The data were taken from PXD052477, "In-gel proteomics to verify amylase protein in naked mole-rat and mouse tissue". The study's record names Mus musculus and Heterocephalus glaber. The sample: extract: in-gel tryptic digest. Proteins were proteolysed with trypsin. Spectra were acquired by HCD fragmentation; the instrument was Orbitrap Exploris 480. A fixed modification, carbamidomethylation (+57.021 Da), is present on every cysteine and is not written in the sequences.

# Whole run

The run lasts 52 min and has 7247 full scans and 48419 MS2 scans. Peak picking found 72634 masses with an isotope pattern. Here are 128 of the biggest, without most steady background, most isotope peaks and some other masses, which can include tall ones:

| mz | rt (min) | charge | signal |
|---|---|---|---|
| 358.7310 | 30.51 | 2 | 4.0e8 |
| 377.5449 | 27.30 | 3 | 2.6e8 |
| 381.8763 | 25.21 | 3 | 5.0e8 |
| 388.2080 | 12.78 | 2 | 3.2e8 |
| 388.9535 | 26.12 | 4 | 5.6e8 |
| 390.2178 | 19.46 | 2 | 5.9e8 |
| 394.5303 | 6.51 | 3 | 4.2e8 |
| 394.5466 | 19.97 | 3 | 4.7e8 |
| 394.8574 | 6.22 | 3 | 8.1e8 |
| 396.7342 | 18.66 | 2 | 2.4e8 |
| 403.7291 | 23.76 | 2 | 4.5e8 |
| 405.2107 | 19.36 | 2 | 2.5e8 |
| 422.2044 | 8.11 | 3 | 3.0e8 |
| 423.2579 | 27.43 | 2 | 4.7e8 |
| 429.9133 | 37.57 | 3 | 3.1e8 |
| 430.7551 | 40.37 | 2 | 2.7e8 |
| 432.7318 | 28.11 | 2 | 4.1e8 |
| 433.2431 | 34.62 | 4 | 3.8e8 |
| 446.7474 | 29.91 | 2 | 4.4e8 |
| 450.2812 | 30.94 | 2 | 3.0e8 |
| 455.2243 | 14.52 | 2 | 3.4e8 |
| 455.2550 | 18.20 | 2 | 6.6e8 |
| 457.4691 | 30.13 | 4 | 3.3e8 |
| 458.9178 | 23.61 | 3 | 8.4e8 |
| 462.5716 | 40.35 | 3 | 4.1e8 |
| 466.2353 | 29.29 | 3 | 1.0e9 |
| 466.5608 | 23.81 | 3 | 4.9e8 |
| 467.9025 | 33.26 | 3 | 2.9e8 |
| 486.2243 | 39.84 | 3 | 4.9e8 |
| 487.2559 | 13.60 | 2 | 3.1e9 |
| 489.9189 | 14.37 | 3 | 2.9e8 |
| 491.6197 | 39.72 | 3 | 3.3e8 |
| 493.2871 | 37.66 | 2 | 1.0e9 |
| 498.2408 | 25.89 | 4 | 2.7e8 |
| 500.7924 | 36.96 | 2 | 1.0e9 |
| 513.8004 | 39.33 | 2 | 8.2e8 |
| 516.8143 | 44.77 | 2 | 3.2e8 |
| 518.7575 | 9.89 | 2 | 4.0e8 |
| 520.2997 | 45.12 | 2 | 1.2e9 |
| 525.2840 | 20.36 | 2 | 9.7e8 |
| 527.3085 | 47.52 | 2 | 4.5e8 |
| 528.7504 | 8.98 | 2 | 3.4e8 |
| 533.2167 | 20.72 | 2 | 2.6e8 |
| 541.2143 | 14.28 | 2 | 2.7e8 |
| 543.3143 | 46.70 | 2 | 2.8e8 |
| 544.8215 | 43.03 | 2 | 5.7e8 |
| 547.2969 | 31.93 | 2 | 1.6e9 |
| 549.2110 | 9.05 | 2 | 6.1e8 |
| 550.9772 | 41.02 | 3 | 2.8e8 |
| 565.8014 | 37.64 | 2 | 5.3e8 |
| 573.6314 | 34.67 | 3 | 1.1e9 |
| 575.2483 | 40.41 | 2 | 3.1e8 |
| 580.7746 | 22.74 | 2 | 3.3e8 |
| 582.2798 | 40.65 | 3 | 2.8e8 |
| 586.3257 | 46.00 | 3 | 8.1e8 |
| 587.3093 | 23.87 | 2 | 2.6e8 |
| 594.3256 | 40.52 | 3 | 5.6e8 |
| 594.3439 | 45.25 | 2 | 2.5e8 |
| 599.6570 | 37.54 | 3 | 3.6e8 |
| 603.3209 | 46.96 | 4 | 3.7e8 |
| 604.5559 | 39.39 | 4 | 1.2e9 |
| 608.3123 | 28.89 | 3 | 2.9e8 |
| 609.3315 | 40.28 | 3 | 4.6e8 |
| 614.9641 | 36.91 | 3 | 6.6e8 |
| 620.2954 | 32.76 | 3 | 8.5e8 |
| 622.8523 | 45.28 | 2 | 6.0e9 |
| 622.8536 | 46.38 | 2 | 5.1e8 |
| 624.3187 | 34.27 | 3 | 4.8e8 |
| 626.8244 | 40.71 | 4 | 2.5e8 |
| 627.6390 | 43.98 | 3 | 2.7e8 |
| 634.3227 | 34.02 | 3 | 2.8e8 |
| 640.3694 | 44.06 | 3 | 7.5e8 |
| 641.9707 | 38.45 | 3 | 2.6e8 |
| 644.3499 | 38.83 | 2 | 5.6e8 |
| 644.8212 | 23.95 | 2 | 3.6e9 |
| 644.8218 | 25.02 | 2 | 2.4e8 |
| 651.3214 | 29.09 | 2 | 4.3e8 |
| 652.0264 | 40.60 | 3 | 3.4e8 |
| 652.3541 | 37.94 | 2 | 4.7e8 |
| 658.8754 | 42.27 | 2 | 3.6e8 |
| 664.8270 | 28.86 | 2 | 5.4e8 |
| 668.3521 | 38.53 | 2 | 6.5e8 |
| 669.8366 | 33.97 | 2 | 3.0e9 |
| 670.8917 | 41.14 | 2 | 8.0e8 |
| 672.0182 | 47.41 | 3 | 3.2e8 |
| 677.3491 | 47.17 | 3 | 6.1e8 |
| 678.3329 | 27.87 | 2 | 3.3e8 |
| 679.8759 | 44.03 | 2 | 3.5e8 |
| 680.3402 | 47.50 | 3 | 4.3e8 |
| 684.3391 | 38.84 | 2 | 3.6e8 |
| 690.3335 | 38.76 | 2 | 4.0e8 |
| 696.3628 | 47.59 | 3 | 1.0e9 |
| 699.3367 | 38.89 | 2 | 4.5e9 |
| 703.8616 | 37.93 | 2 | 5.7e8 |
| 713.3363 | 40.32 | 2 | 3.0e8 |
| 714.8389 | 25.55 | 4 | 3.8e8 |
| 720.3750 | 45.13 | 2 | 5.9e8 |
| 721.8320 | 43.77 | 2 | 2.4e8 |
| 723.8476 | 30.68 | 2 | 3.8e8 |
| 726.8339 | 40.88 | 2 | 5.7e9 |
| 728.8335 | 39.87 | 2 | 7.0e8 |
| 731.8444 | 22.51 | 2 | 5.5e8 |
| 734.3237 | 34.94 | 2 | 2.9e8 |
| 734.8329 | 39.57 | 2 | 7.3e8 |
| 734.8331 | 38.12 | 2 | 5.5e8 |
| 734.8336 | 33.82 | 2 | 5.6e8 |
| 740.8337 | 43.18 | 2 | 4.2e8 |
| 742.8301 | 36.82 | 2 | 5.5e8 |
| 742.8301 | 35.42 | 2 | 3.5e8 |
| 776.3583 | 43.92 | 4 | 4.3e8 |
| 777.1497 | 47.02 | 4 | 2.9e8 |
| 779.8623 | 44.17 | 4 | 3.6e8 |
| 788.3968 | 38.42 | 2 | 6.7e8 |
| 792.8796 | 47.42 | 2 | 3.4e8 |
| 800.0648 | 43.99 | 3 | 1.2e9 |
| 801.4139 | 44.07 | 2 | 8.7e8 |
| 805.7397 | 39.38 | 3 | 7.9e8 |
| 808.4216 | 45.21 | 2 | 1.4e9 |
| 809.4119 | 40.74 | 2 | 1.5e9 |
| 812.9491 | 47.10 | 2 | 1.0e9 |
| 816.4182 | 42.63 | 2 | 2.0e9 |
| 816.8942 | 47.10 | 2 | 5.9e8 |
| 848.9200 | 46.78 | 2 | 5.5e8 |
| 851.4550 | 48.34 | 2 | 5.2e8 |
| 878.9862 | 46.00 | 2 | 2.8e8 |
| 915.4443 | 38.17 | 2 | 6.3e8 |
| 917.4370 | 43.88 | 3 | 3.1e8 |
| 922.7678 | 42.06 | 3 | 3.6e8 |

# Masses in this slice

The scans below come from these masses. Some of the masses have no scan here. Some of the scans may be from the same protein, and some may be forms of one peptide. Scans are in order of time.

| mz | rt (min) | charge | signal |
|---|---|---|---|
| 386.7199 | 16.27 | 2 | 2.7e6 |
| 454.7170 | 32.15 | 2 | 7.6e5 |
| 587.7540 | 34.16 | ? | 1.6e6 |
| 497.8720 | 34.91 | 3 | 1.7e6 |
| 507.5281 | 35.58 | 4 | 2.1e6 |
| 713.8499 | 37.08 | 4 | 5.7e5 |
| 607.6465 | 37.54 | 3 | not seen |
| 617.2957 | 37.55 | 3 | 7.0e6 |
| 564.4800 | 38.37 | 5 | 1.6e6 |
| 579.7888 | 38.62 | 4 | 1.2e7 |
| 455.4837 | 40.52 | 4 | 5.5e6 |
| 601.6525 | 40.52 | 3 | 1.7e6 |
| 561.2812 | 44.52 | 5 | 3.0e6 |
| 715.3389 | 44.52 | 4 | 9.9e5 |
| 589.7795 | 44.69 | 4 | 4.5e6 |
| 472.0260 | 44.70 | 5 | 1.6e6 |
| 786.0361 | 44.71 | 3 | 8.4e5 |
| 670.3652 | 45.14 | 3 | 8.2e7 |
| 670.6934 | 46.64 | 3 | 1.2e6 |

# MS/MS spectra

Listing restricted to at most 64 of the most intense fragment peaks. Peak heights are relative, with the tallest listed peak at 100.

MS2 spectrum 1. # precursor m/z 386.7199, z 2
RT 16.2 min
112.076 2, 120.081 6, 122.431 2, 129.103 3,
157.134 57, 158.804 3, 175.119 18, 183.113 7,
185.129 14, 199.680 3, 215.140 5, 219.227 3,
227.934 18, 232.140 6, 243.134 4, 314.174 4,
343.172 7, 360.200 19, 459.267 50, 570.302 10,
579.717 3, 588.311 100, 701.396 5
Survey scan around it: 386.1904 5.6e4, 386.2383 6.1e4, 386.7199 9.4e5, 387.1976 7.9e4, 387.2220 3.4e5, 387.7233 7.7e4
Fragment matches: 588.311 [y5], 157.134 [a2], 459.267 [y4], 360.200 [y3], 175.119 [y1], 185.129 [b2], 570.302 [y5-H2O], 343.172 [y3-NH3], 232.140 [y2], 701.396 [y6], 215.140 [int. LE-CO], 314.174 [b3], 243.134 [int. LE]
Best match: ALEVQGR (0.99)

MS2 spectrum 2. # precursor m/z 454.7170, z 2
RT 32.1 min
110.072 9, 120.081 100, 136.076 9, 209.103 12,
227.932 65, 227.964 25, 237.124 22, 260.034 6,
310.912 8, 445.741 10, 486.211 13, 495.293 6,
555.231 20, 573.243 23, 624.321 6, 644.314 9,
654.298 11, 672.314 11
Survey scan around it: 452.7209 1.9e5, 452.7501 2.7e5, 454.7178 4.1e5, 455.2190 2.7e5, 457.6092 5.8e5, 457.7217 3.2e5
Fragment matches: 120.081 [F immonium], 573.243 [b6], 237.124 [y2], 555.231 [b6-H2O], 486.211 [b5], 209.103 [b2], 654.298 [b7-H2O], 672.314 [b7], 110.072 [H immonium], 136.076 [Y immonium], 644.314 [a7]
Best match: AHGGYSVFA (0.99)

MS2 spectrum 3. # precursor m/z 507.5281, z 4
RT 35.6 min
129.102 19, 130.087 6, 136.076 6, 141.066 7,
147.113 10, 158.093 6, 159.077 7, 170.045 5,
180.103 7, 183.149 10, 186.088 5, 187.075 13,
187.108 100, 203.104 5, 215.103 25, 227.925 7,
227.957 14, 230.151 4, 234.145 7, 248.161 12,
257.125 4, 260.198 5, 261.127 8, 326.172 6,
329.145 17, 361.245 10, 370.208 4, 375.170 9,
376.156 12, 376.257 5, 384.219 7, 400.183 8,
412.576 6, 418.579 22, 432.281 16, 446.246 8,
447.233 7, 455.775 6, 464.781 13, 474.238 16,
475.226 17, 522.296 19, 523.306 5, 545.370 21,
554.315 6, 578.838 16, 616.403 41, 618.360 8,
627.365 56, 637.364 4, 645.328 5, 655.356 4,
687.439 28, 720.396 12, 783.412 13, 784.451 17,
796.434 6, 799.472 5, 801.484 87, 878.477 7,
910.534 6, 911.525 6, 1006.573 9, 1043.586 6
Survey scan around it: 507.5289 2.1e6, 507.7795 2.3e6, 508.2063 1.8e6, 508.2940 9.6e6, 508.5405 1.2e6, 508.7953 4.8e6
Fragment matches: 627.365 [y11++], 418.579 [y11+++], 129.102 [y1-H2O], 522.296 [y9++], 475.226 [b4], 578.838 [y10++], 464.781 [y8++], 720.396 [y13++], 248.161 [y2], 376.156 [b3], 147.113 [y1], 618.360 [y11-H2O++], 261.127 [b2], 455.775 [y8-H2O++], 1043.586 [y9], 911.525 [y8-NH3], 130.087 [y1-NH3], 326.172 [int. PID], 376.257 [y3], 645.328 [b6], 230.151 [y2-H2O]
Best match: IM(+15.99)N(+0.98)VIGEPIDERGPIKTK (0.90)

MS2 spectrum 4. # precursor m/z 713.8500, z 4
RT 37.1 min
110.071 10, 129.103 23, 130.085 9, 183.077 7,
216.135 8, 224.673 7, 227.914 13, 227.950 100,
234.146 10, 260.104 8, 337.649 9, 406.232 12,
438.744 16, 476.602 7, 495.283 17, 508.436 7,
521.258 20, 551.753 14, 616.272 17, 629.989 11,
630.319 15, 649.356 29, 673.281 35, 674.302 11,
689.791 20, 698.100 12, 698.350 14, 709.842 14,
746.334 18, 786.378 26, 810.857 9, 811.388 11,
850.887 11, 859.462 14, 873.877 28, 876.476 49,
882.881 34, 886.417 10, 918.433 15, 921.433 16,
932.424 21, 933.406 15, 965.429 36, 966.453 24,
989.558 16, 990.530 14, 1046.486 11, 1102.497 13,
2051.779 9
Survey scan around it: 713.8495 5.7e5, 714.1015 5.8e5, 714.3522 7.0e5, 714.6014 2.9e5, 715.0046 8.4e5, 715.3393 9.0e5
Fragment matches: no assignments
Best match: none found

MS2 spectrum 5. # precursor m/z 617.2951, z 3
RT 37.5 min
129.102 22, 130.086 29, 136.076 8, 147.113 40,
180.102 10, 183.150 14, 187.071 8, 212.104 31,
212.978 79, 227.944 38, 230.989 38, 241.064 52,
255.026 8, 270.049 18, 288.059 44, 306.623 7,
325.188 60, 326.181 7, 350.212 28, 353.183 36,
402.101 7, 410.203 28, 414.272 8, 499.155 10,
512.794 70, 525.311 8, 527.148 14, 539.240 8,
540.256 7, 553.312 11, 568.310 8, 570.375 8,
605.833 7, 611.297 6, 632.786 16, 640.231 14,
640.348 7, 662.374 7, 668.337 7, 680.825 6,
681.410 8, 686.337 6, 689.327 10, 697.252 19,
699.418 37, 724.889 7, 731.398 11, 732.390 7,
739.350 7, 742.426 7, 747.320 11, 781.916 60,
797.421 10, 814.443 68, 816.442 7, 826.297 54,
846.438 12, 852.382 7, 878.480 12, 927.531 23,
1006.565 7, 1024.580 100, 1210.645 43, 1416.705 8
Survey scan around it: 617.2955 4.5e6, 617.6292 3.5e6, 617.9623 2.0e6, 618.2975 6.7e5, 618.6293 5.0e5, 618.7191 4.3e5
Fragment matches: no assignments
Best match: no reliable match

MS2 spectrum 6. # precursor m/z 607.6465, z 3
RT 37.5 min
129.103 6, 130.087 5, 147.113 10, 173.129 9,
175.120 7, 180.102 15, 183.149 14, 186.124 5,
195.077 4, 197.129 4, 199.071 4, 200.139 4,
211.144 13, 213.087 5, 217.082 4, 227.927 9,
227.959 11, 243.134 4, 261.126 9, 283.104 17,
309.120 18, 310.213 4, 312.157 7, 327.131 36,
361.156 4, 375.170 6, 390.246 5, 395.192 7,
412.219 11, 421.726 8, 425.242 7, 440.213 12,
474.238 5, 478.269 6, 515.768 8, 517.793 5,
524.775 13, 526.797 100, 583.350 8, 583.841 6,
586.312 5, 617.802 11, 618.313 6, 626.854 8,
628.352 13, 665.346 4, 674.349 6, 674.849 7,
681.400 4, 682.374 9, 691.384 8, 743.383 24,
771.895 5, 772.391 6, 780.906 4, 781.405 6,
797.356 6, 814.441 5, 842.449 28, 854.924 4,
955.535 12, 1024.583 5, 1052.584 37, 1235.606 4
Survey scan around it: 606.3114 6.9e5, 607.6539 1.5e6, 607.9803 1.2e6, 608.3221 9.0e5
Fragment matches: 617.802 [y11++], 147.113 [y1], 261.126 [b2], 674.849 [y12++ M+1], 375.170 [b3], 781.405 [y14++ M+1], 129.103 [y1-H2O], 797.356 [b7], 674.349 [y12++], 772.391 [y14-NH3++], 586.312 [p-CH4SO+++], 814.441 [y7], 130.087 [y1-NH3], 474.238 [b4], 771.895 [y14-H2O++], 1024.583 [y9], 197.129 [b2-CH4SO], 665.346 [y12-H2O++], 780.906 [y14++], 681.400 [y6-H2O]
Best match: IM(+15.99)NVIGEPIDERGPIK plus an aluminium ion in place of three protons (+23.958 Da), site not determined (0.40)

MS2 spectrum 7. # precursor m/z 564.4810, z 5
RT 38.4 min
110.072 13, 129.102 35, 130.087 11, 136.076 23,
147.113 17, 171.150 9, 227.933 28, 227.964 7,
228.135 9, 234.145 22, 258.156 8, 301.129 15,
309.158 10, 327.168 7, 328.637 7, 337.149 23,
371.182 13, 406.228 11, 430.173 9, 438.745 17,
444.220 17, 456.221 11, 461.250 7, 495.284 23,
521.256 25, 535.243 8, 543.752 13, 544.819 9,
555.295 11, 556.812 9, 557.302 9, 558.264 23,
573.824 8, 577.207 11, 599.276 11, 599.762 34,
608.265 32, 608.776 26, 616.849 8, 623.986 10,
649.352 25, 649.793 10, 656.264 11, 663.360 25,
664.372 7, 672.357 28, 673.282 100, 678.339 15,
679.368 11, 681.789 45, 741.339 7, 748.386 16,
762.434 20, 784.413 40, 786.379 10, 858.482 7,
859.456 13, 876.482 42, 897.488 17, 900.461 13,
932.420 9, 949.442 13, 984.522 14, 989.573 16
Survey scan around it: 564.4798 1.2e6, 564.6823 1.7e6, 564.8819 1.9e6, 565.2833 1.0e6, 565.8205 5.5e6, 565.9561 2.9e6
Fragment matches: 673.282 [b6], 681.789 [b11++], 876.482 [y8], 129.102 [y1-H2O], 599.762 [b10-NH3++], 608.265 [b10++], 672.357 [y13++], 663.360 [y13-H2O++], 521.256 [y5], 649.352 [y6], 337.149 [b6++], 136.076 [Y immonium], 495.284 [y9++], 558.264 [b5], 234.145 [y2], 762.434 [y7], 444.220 [b4], 438.745 [y8++], 147.113 [y1], 989.573 [y9], 301.129 [int. YH], 678.339 [y18+++], 110.072 [H immonium], 543.752 [b9++], 949.442 [b8], 859.456 [y8-NH3], 406.228 [y4], 130.087 [y1-NH3], 656.264 [b6-NH3], 577.207 [int. YHEM(+15.99)], 599.276 [b10-H2O++], 623.986 [y17+++], 786.379 [b7], 228.135 [int. IN], 932.420 [b8-NH3], 544.819 [y10++], 430.173 [int. YHE], 258.156 [b2], 616.849 [y12++], 535.243 [b9-NH3++], 858.482 [y8-H2O], 328.637 [b6-NH3++]
Best match: TREGNDLYHEM(+15.99)IE(-18.01)SGVINLKDATSK (0.75) / TREGNDLYHEM(+15.99)IES(-18.01)GVINLKDATSK (0.10)
The fragments leave the site open.

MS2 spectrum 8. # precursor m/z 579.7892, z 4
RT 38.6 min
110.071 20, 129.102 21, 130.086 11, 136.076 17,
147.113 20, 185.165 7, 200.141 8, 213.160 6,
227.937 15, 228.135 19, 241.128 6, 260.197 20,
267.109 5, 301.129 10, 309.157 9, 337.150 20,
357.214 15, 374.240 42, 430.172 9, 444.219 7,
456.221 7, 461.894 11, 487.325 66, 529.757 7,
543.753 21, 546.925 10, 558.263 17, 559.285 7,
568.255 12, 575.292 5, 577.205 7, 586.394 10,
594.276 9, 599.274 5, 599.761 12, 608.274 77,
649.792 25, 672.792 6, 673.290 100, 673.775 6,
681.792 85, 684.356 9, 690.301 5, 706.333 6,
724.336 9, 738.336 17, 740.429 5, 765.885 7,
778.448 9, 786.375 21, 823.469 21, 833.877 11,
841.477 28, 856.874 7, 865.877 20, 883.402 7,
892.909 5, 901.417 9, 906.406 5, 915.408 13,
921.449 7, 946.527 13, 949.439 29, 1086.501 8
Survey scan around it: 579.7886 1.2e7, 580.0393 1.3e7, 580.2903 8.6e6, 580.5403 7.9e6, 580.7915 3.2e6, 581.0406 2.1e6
Fragment matches: 673.290 [b6], 681.792 [b11++], 608.274 [b10++], 487.325 [y4], 374.240 [y3], 949.439 [b8], 841.477 [y8], 786.375 [b7], 823.469 [y8-H2O], 543.753 [b9++], 129.102 [y1-H2O], 110.071 [H immonium], 865.877 [b15++], 147.113 [y1], 337.150 [b6++], 260.197 [y2], 228.135 [int. IN], 738.336 [b12++], 136.076 [Y immonium], 558.263 [b5], 357.214 [y3-NH3], 915.408 [b16++], 599.761 [b10-NH3++], 130.086 [y1-NH3], 586.394 [y5], 301.129 [int. YH], 684.356 [y12++], 430.172 [int. YHE], 1086.501 [b9], 200.141 [int. IN-CO], 444.219 [b4], 185.165 [int. VI-CO], 856.874 [b15-H2O++], 921.449 [a8], 765.885 [y13++], 577.205 [int. YHEM(+15.99)], 672.792 [b11-H2O++], 241.128 [b2-NH3], 213.160 [int. VI], 267.109 [int. HE], 906.406 [b16-H2O++], 599.274 [b10-H2O++]
Best match: TREGNDLYHEM(+15.99)IES(-18.01)GVINLK (0.55) / TREGNDLYHEM(+15.99)IE(-18.01)SGVINLK (0.35)
The fragments leave the site open.

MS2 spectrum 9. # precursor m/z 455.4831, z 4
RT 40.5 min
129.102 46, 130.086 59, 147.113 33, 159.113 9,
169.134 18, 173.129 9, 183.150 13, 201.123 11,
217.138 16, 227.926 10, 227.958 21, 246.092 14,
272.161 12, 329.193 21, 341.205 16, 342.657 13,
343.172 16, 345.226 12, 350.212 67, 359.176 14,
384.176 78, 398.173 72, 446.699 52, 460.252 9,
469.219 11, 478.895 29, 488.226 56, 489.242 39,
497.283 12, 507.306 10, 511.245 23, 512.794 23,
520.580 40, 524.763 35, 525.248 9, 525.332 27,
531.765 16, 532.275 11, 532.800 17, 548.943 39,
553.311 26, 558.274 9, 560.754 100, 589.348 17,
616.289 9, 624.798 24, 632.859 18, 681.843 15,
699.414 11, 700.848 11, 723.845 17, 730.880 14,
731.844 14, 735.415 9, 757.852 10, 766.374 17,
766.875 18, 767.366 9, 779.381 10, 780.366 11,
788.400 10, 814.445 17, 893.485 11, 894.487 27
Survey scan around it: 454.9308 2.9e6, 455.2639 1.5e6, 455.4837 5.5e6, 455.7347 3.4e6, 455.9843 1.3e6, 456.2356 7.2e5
Fragment matches: 350.212 [y6++], 130.086 [y1-NH3], 129.102 [y1-H2O], 147.113 [y1], 624.798 [y11++], 512.794 [y9++], 814.445 [y7], 341.205 [y6-H2O++], 217.138 [a2], 343.172 [int. ERG], 730.880 [y13++], 359.176 [b3], 731.844 [b13++], 780.366 [b14++], 699.414 [y6], 779.381 [y14-NH3++], 616.289 [y11-NH3++]
Best match: IMNVIGEPIDERGPIK, carrying a calcium ion in place of two protons (+37.947 Da) at an undetermined site (0.90)

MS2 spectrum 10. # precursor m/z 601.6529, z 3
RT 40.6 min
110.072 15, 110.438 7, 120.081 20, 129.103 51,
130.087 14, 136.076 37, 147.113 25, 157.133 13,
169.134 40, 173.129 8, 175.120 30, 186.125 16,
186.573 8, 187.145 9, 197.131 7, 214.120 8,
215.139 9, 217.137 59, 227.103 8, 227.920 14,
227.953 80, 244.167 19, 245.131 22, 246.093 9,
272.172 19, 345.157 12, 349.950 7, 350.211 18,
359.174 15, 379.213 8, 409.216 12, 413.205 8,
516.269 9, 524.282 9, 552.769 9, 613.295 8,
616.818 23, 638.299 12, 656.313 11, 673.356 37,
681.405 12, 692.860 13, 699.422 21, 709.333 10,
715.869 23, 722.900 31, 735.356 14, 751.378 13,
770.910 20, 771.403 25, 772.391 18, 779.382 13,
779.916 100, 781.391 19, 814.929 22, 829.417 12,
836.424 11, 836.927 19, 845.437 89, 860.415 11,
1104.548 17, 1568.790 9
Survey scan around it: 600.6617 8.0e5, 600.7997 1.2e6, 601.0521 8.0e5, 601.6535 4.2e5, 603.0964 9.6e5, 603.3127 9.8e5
Relative to scan 9, the neutral mass is about 15.97 Da lighter. The peaks in common include scan 9's b3, y1, y6 and y6++. Moved by the same mass, divided by the ion's charge: that scan's b14++ to 772.391, y11++ to 616.818, y13++ to 722.900.
Fragment matches: 779.916 [y14++], 845.437 [y15++], 217.137 [a2], 129.103 [y1-H2O], 673.356 [y12++], 722.900 [y13++], 147.113 [y1], 771.403 [y14-NH3++], 616.818 [y11++], 245.131 [b2], 699.422 [y6], 770.910 [y14-H2O++], 836.927 [y15-NH3++], 772.391 [b14++], 350.211 [y6++], 1104.548 [b10], 186.125 [int. NV-CO], 359.174 [b3], 130.087 [y1-NH3], 681.405 [y6-H2O], 836.424 [y7], 246.093 [int. MN], 227.103 [int. EP], 214.120 [int. NV]
Best match: IMNVIGEPIDERGPIK and a sodium ion in place of a proton (+21.982 Da), position not fixed by the fragments (0.90)

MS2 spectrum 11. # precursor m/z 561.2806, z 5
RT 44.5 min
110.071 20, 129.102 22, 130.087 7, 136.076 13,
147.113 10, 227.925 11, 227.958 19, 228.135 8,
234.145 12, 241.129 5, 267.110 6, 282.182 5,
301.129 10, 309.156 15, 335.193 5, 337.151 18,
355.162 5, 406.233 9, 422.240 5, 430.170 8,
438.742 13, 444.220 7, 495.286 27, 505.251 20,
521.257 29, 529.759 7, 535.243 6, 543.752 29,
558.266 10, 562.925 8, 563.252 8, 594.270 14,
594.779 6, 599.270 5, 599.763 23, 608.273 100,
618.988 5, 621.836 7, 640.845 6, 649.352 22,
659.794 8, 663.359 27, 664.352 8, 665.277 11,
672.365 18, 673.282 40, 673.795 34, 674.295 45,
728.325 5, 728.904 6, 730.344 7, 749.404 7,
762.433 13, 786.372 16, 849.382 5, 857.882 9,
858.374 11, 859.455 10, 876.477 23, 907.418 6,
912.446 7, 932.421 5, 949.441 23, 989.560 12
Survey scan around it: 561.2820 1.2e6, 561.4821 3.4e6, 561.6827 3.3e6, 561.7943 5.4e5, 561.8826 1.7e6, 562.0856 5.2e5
Fragment matches: 608.273 [b10++], 674.295 [b11++ M+1], 673.282 [b6], 673.795 [b11++], 543.752 [b9++], 521.257 [y5], 495.286 [y9++], 663.359 [y13-H2O++], 599.763 [b10-NH3++], 949.441 [b8], 876.477 [y8], 129.102 [y1-H2O], 649.352 [y6], 110.071 [H immonium], 337.151 [b6++], 672.365 [y13++], 786.372 [b7], 438.742 [y8++], 762.433 [y7], 136.076 [Y immonium], 234.145 [y2], 989.560 [y9], 665.277 [b11-NH3++], 558.266 [b5], 147.113 [y1], 301.129 [int. YH], 859.455 [y8-NH3], 406.233 [y4], 857.882 [b15++], 228.135 [int. IN], 430.170 [int. YHE], 444.220 [b4], 730.344 [b12++], 130.087 [y1-NH3], 907.418 [b16++], 267.110 [int. HE], 728.904 [y14++], 535.243 [b9-NH3++], 932.421 [b8-NH3], 335.193 [y3], 355.162 [int. ES(-18.01)GV], 599.270 [b10-H2O++], 241.129 [b2-NH3]
Best match: TREGNDLYHEMIES(-18.01)GVINLKDATSK (0.55) / TREGNDLYHEMIE(-18.01)SGVINLKDATSK (0.35)
The fragments leave the site open.

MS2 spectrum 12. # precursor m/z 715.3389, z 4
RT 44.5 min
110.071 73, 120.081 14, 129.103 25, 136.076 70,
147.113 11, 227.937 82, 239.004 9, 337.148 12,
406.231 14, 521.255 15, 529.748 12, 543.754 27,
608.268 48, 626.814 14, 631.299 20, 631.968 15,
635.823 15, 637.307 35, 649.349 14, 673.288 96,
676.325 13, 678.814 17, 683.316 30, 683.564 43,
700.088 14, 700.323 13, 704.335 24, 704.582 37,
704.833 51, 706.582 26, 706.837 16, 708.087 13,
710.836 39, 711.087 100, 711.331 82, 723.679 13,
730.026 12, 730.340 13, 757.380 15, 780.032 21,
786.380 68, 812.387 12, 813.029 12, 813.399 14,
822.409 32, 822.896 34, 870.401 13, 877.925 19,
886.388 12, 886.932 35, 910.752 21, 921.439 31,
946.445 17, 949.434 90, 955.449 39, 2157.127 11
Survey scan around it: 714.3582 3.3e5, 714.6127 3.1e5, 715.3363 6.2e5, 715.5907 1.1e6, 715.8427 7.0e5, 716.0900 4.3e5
Fragment matches: 711.087 [p-NH3++++], 673.288 [b6], 949.434 [b8], 110.071 [H immonium], 136.076 [Y immonium], 786.380 [b7], 608.268 [b10++], 710.836 [p-H2O++++], 955.449 [y17++], 637.307 [y17+++], 886.932 [y16++], 822.409 [y15++], 921.439 [a8], 543.754 [b9++], 129.103 [y1-H2O], 780.032 [b20+++], 877.925 [y16-H2O++], 946.445 [y17-H2O++], 521.255 [y5], 813.399 [y15-H2O++], 649.349 [y6], 406.231 [y4], 730.340 [b12++], 337.148 [b6++], 147.113 [y1]
Best match: TREGNDLYHEMIESGVINLKDATSK and a calcium ion in place of two protons (+37.947 Da), position not fixed by the fragments (0.40)

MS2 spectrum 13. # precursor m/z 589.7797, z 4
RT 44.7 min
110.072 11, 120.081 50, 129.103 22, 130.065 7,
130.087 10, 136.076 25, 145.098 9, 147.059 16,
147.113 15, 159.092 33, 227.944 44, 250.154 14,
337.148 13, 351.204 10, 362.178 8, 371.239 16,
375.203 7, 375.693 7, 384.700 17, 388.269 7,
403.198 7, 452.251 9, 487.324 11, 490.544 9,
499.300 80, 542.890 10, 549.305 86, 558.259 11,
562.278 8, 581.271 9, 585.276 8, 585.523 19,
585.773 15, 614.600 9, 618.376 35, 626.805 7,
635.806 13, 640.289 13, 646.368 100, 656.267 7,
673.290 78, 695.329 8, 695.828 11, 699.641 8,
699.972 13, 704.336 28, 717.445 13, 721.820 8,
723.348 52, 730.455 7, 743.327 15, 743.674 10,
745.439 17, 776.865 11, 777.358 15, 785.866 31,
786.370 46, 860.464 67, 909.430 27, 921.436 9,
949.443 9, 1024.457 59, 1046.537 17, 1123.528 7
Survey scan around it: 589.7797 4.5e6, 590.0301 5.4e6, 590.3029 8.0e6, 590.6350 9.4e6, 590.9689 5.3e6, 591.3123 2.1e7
Fragment matches: 673.290 [b6], 786.370 [b7], 785.866 [y13++], 704.336 [y12++], 136.076 [Y immonium], 129.103 [y1-H2O], 585.523 [p-NH3++++], 147.113 [y1], 777.358 [y13-NH3++], 585.773 [p-NH3++++ M+1], 337.148 [b6++], 699.972 [b18+++ M+1], 635.806 [y11++], 695.828 [y12-NH3++], 558.259 [b5], 110.072 [H immonium], 776.865 [y13-H2O++], 487.324 [y4], 542.890 [b13+++], 130.087 [y1-NH3], 949.443 [b8], 721.820 [b12-NH3++], 562.278 [y10-H2O++], 695.329 [y12-H2O++], 699.641 [b18+++], 585.276 [p-H2O++++], 656.267 [b6-NH3], 626.805 [y11-H2O++], 730.455 [y7]
Best match: TREGNDLYHEMIESGVINLK with a calcium ion in place of two protons (+37.947 Da); the site is not settled (0.40)

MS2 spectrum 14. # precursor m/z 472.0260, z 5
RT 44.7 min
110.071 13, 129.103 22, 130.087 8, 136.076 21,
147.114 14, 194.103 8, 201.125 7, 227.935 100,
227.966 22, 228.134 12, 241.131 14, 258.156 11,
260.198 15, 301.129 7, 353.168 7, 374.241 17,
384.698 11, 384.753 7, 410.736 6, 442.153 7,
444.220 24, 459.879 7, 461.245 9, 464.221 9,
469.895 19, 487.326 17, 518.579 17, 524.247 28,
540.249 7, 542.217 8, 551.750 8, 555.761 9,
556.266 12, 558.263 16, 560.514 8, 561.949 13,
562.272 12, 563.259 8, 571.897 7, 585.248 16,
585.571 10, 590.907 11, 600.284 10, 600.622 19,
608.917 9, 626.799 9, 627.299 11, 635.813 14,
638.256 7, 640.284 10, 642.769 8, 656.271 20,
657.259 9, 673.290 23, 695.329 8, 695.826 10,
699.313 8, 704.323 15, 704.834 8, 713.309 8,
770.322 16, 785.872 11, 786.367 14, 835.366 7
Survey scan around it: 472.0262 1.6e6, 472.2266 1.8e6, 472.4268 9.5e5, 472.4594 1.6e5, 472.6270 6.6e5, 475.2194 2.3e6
Fragment matches: 524.247 [y13+++], 444.220 [b4], 673.290 [b6], 129.103 [y1-H2O], 136.076 [Y immonium], 656.271 [b6-NH3], 600.622 [y15+++ M+1], 469.895 [y12+++], 487.326 [y4], 374.241 [y3], 558.263 [b5], 260.198 [y2], 147.114 [y1], 786.367 [b7], 635.813 [y11++], 241.131 [b2-NH3], 561.949 [y14+++], 110.071 [H immonium], 228.134 [int. IN], 590.907 [b15+++], 627.299 [y11-NH3++], 258.156 [b2], 785.872 [y13++], 600.284 [y15+++], 695.826 [y12-NH3++], 626.799 [y11-H2O++], 194.103 [b3++], 130.087 [y1-NH3], 695.329 [y12-H2O++], 571.897 [b14+++], 540.249 [b5-H2O], 301.129 [int. YH]
Best match: TREGNDLYHEMIESGVINLK with a calcium ion in place of two protons (+37.947 Da); the site is not settled (0.90)

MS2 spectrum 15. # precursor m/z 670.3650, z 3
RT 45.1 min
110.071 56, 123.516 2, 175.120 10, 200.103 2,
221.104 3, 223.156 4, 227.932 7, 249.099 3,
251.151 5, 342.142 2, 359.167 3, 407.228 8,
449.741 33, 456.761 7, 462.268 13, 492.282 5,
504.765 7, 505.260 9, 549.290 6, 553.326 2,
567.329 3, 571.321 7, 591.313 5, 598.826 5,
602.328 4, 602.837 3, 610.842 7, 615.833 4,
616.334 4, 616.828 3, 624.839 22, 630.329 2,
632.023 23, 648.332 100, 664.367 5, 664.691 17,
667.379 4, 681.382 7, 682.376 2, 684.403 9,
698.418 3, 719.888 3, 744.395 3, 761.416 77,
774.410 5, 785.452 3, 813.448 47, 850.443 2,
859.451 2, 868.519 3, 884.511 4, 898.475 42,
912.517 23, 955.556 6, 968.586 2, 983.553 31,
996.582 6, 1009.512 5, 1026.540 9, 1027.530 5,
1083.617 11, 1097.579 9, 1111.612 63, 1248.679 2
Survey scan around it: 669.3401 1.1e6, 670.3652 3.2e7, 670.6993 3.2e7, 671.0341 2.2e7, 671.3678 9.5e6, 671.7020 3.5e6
Fragment matches: 648.332 [y6], 761.416 [y7], 1111.612 [b10], 110.071 [H immonium], 813.448 [b7], 898.475 [y8], 449.741 [y8++], 983.553 [b9], 632.023 [y17+++], 912.517 [b8], 624.839 [b11++], 664.691 [p-NH3+++], 462.268 [y4], 1083.617 [a10], 175.120 [y1], 1097.579 [y10], 684.403 [b6], 1026.540 [y9], 505.260 [y9-NH3++], 407.228 [b7++], 504.765 [y9-H2O++], 571.321 [b5], 681.382 [b12++], 456.761 [b8++], 955.556 [a9], 549.290 [y10++], 591.313 [y5], 664.367 [p-H2O+++], 251.151 [int. HL], 774.410 [b14++], 598.826 [y11++], 492.282 [b9++], 1009.512 [y9-NH3], 223.156 [int. HL-CO], 667.379 [b6-NH3], 616.334 [b11-H2O++ M+1], 615.833 [b11-H2O++], 359.167 [b3], 719.888 [y13++], 744.395 [y7-NH3], 785.452 [a7], 342.142 [b3-NH3], 859.451 [b16-H2O++], 200.103 [int. AQ], 1248.679 [b11]
Best match: DSRLVLEVAQHLGESTVR (0.99)

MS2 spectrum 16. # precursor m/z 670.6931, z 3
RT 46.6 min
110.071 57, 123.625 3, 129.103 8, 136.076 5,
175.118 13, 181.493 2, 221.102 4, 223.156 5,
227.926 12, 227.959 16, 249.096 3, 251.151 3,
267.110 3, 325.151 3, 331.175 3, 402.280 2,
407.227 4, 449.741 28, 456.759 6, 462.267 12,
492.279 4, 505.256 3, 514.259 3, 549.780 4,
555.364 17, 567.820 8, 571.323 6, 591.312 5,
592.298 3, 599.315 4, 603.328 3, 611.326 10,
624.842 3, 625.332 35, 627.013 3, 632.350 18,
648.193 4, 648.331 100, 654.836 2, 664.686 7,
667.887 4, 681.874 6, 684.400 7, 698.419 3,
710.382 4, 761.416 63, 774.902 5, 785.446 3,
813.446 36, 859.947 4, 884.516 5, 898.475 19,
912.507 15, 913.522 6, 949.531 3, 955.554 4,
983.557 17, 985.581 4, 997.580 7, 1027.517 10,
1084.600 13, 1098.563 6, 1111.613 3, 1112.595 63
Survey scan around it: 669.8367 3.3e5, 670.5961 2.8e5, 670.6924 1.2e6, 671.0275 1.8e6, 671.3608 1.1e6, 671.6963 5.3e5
Relative to scan 15, the neutral mass is about 0.98 Da heavier. Recurring here: that scan's b9++, y1, y4, y5, y6, y7, y8 and y8++. Shifted by that mass, divided by the ion's charge: that scan's b10 to 1112.595, b11++ to 625.332, b12++ to 681.874, b14++ to 774.902, y9 to 1027.517.
Fragment matches: 648.331 [y6], 1112.595 [b10], 761.416 [y7], 110.071 [H immonium], 813.446 [b7], 625.332 [b11++], 449.741 [y8++], 898.475 [y8], 632.350 [y17+++], 983.557 [b9], 912.507 [b8], 175.118 [y1], 1084.600 [a10], 462.267 [y4], 1027.517 [y9], 684.400 [b6], 664.686 [p-H2O+++], 1098.563 [y10], 681.874 [b12++], 456.759 [b8++], 571.323 [b5], 223.156 [int. HL-CO], 591.312 [y5], 774.902 [b14++], 884.516 [a8], 492.279 [b9++], 407.227 [b7++], 549.780 [y10++], 599.315 [y11++], 955.554 [a9], 710.382 [b13++], 859.947 [b16-H2O++], 267.110 [int. Q(+0.98)H], 514.259 [y9++], 251.151 [int. HL], 785.446 [a7], 505.256 [y9-H2O++], 331.175 [a3], 654.836 [y12-H2O++]
Best match: DSRLVLEVAQ(+0.98)HLGESTVR (0.99)

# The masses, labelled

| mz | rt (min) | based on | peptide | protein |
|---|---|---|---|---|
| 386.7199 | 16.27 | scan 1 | ALEVQGR | Atp5f1b |
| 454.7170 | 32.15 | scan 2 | AHGGYSVFA | Atp5f1b |
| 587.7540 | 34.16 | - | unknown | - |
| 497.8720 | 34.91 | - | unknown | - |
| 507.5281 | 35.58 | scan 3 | IM(+15.99)N(+0.98)VIGEPIDERGPIKTK | Atp5f1b |
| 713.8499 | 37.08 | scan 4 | unknown | - |
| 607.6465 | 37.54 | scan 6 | IM(+15.99)NVIGEPIDERGPIK + an aluminium ion in place of three protons (+23.958 Da) (site open) (only a guess) | Atp5f1b, if the peptide is right |
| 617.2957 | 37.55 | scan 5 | unknown | - |
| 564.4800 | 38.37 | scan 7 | TREGNDLYHEM(+15.99)IE(-18.01)SGVINLKDATSK (site uncertain) | Atp5f1b |
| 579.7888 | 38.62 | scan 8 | TREGNDLYHEM(+15.99)IES(-18.01)GVINLK (site uncertain) | Atp5f1b |
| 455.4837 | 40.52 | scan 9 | IMNVIGEPIDERGPIK + a calcium ion in place of two protons (+37.947 Da) (site open) | Atp5f1b |
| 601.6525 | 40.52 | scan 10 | IMNVIGEPIDERGPIK with a sodium ion in place of a proton (+21.982 Da); the site is not settled | Atp5f1b |
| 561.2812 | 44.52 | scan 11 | TREGNDLYHEMIES(-18.01)GVINLKDATSK (site uncertain) | Atp5f1b |
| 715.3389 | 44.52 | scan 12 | TREGNDLYHEMIESGVINLKDATSK with a calcium ion in place of two protons (+37.947 Da); the site is not settled (only a guess) | Atp5f1b, if the peptide is right |
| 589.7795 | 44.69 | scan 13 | TREGNDLYHEMIESGVINLK + a calcium ion in place of two protons (+37.947 Da) (site open) (only a guess) | Atp5f1b, if the peptide is right |
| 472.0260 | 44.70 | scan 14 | TREGNDLYHEMIESGVINLK + a calcium ion in place of two protons (+37.947 Da) (site open) | Atp5f1b |
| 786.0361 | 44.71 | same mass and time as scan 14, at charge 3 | TREGNDLYHEMIESGVINLK plus a calcium ion in place of two protons (+37.947 Da), site not determined | Atp5f1b |
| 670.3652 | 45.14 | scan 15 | DSRLVLEVAQHLGESTVR | Atp5f1b |
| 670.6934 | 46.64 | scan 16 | DSRLVLEVAQ(+0.98)HLGESTVR | Atp5f1b |

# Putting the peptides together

- Scans 1, 2, 3, 7, 8, 9, 10, 11, 14, 15 and 16: 7 peptides of ATP synthase F(1) complex catalytic subunit beta, mitochondrial (Atp5f1b, P56480, Mus musculus). These scans cover residues 85-109, 144-161, 226-234 and 240-264 of its 529 residues. Scans 6, 12 and 13 may belong here too.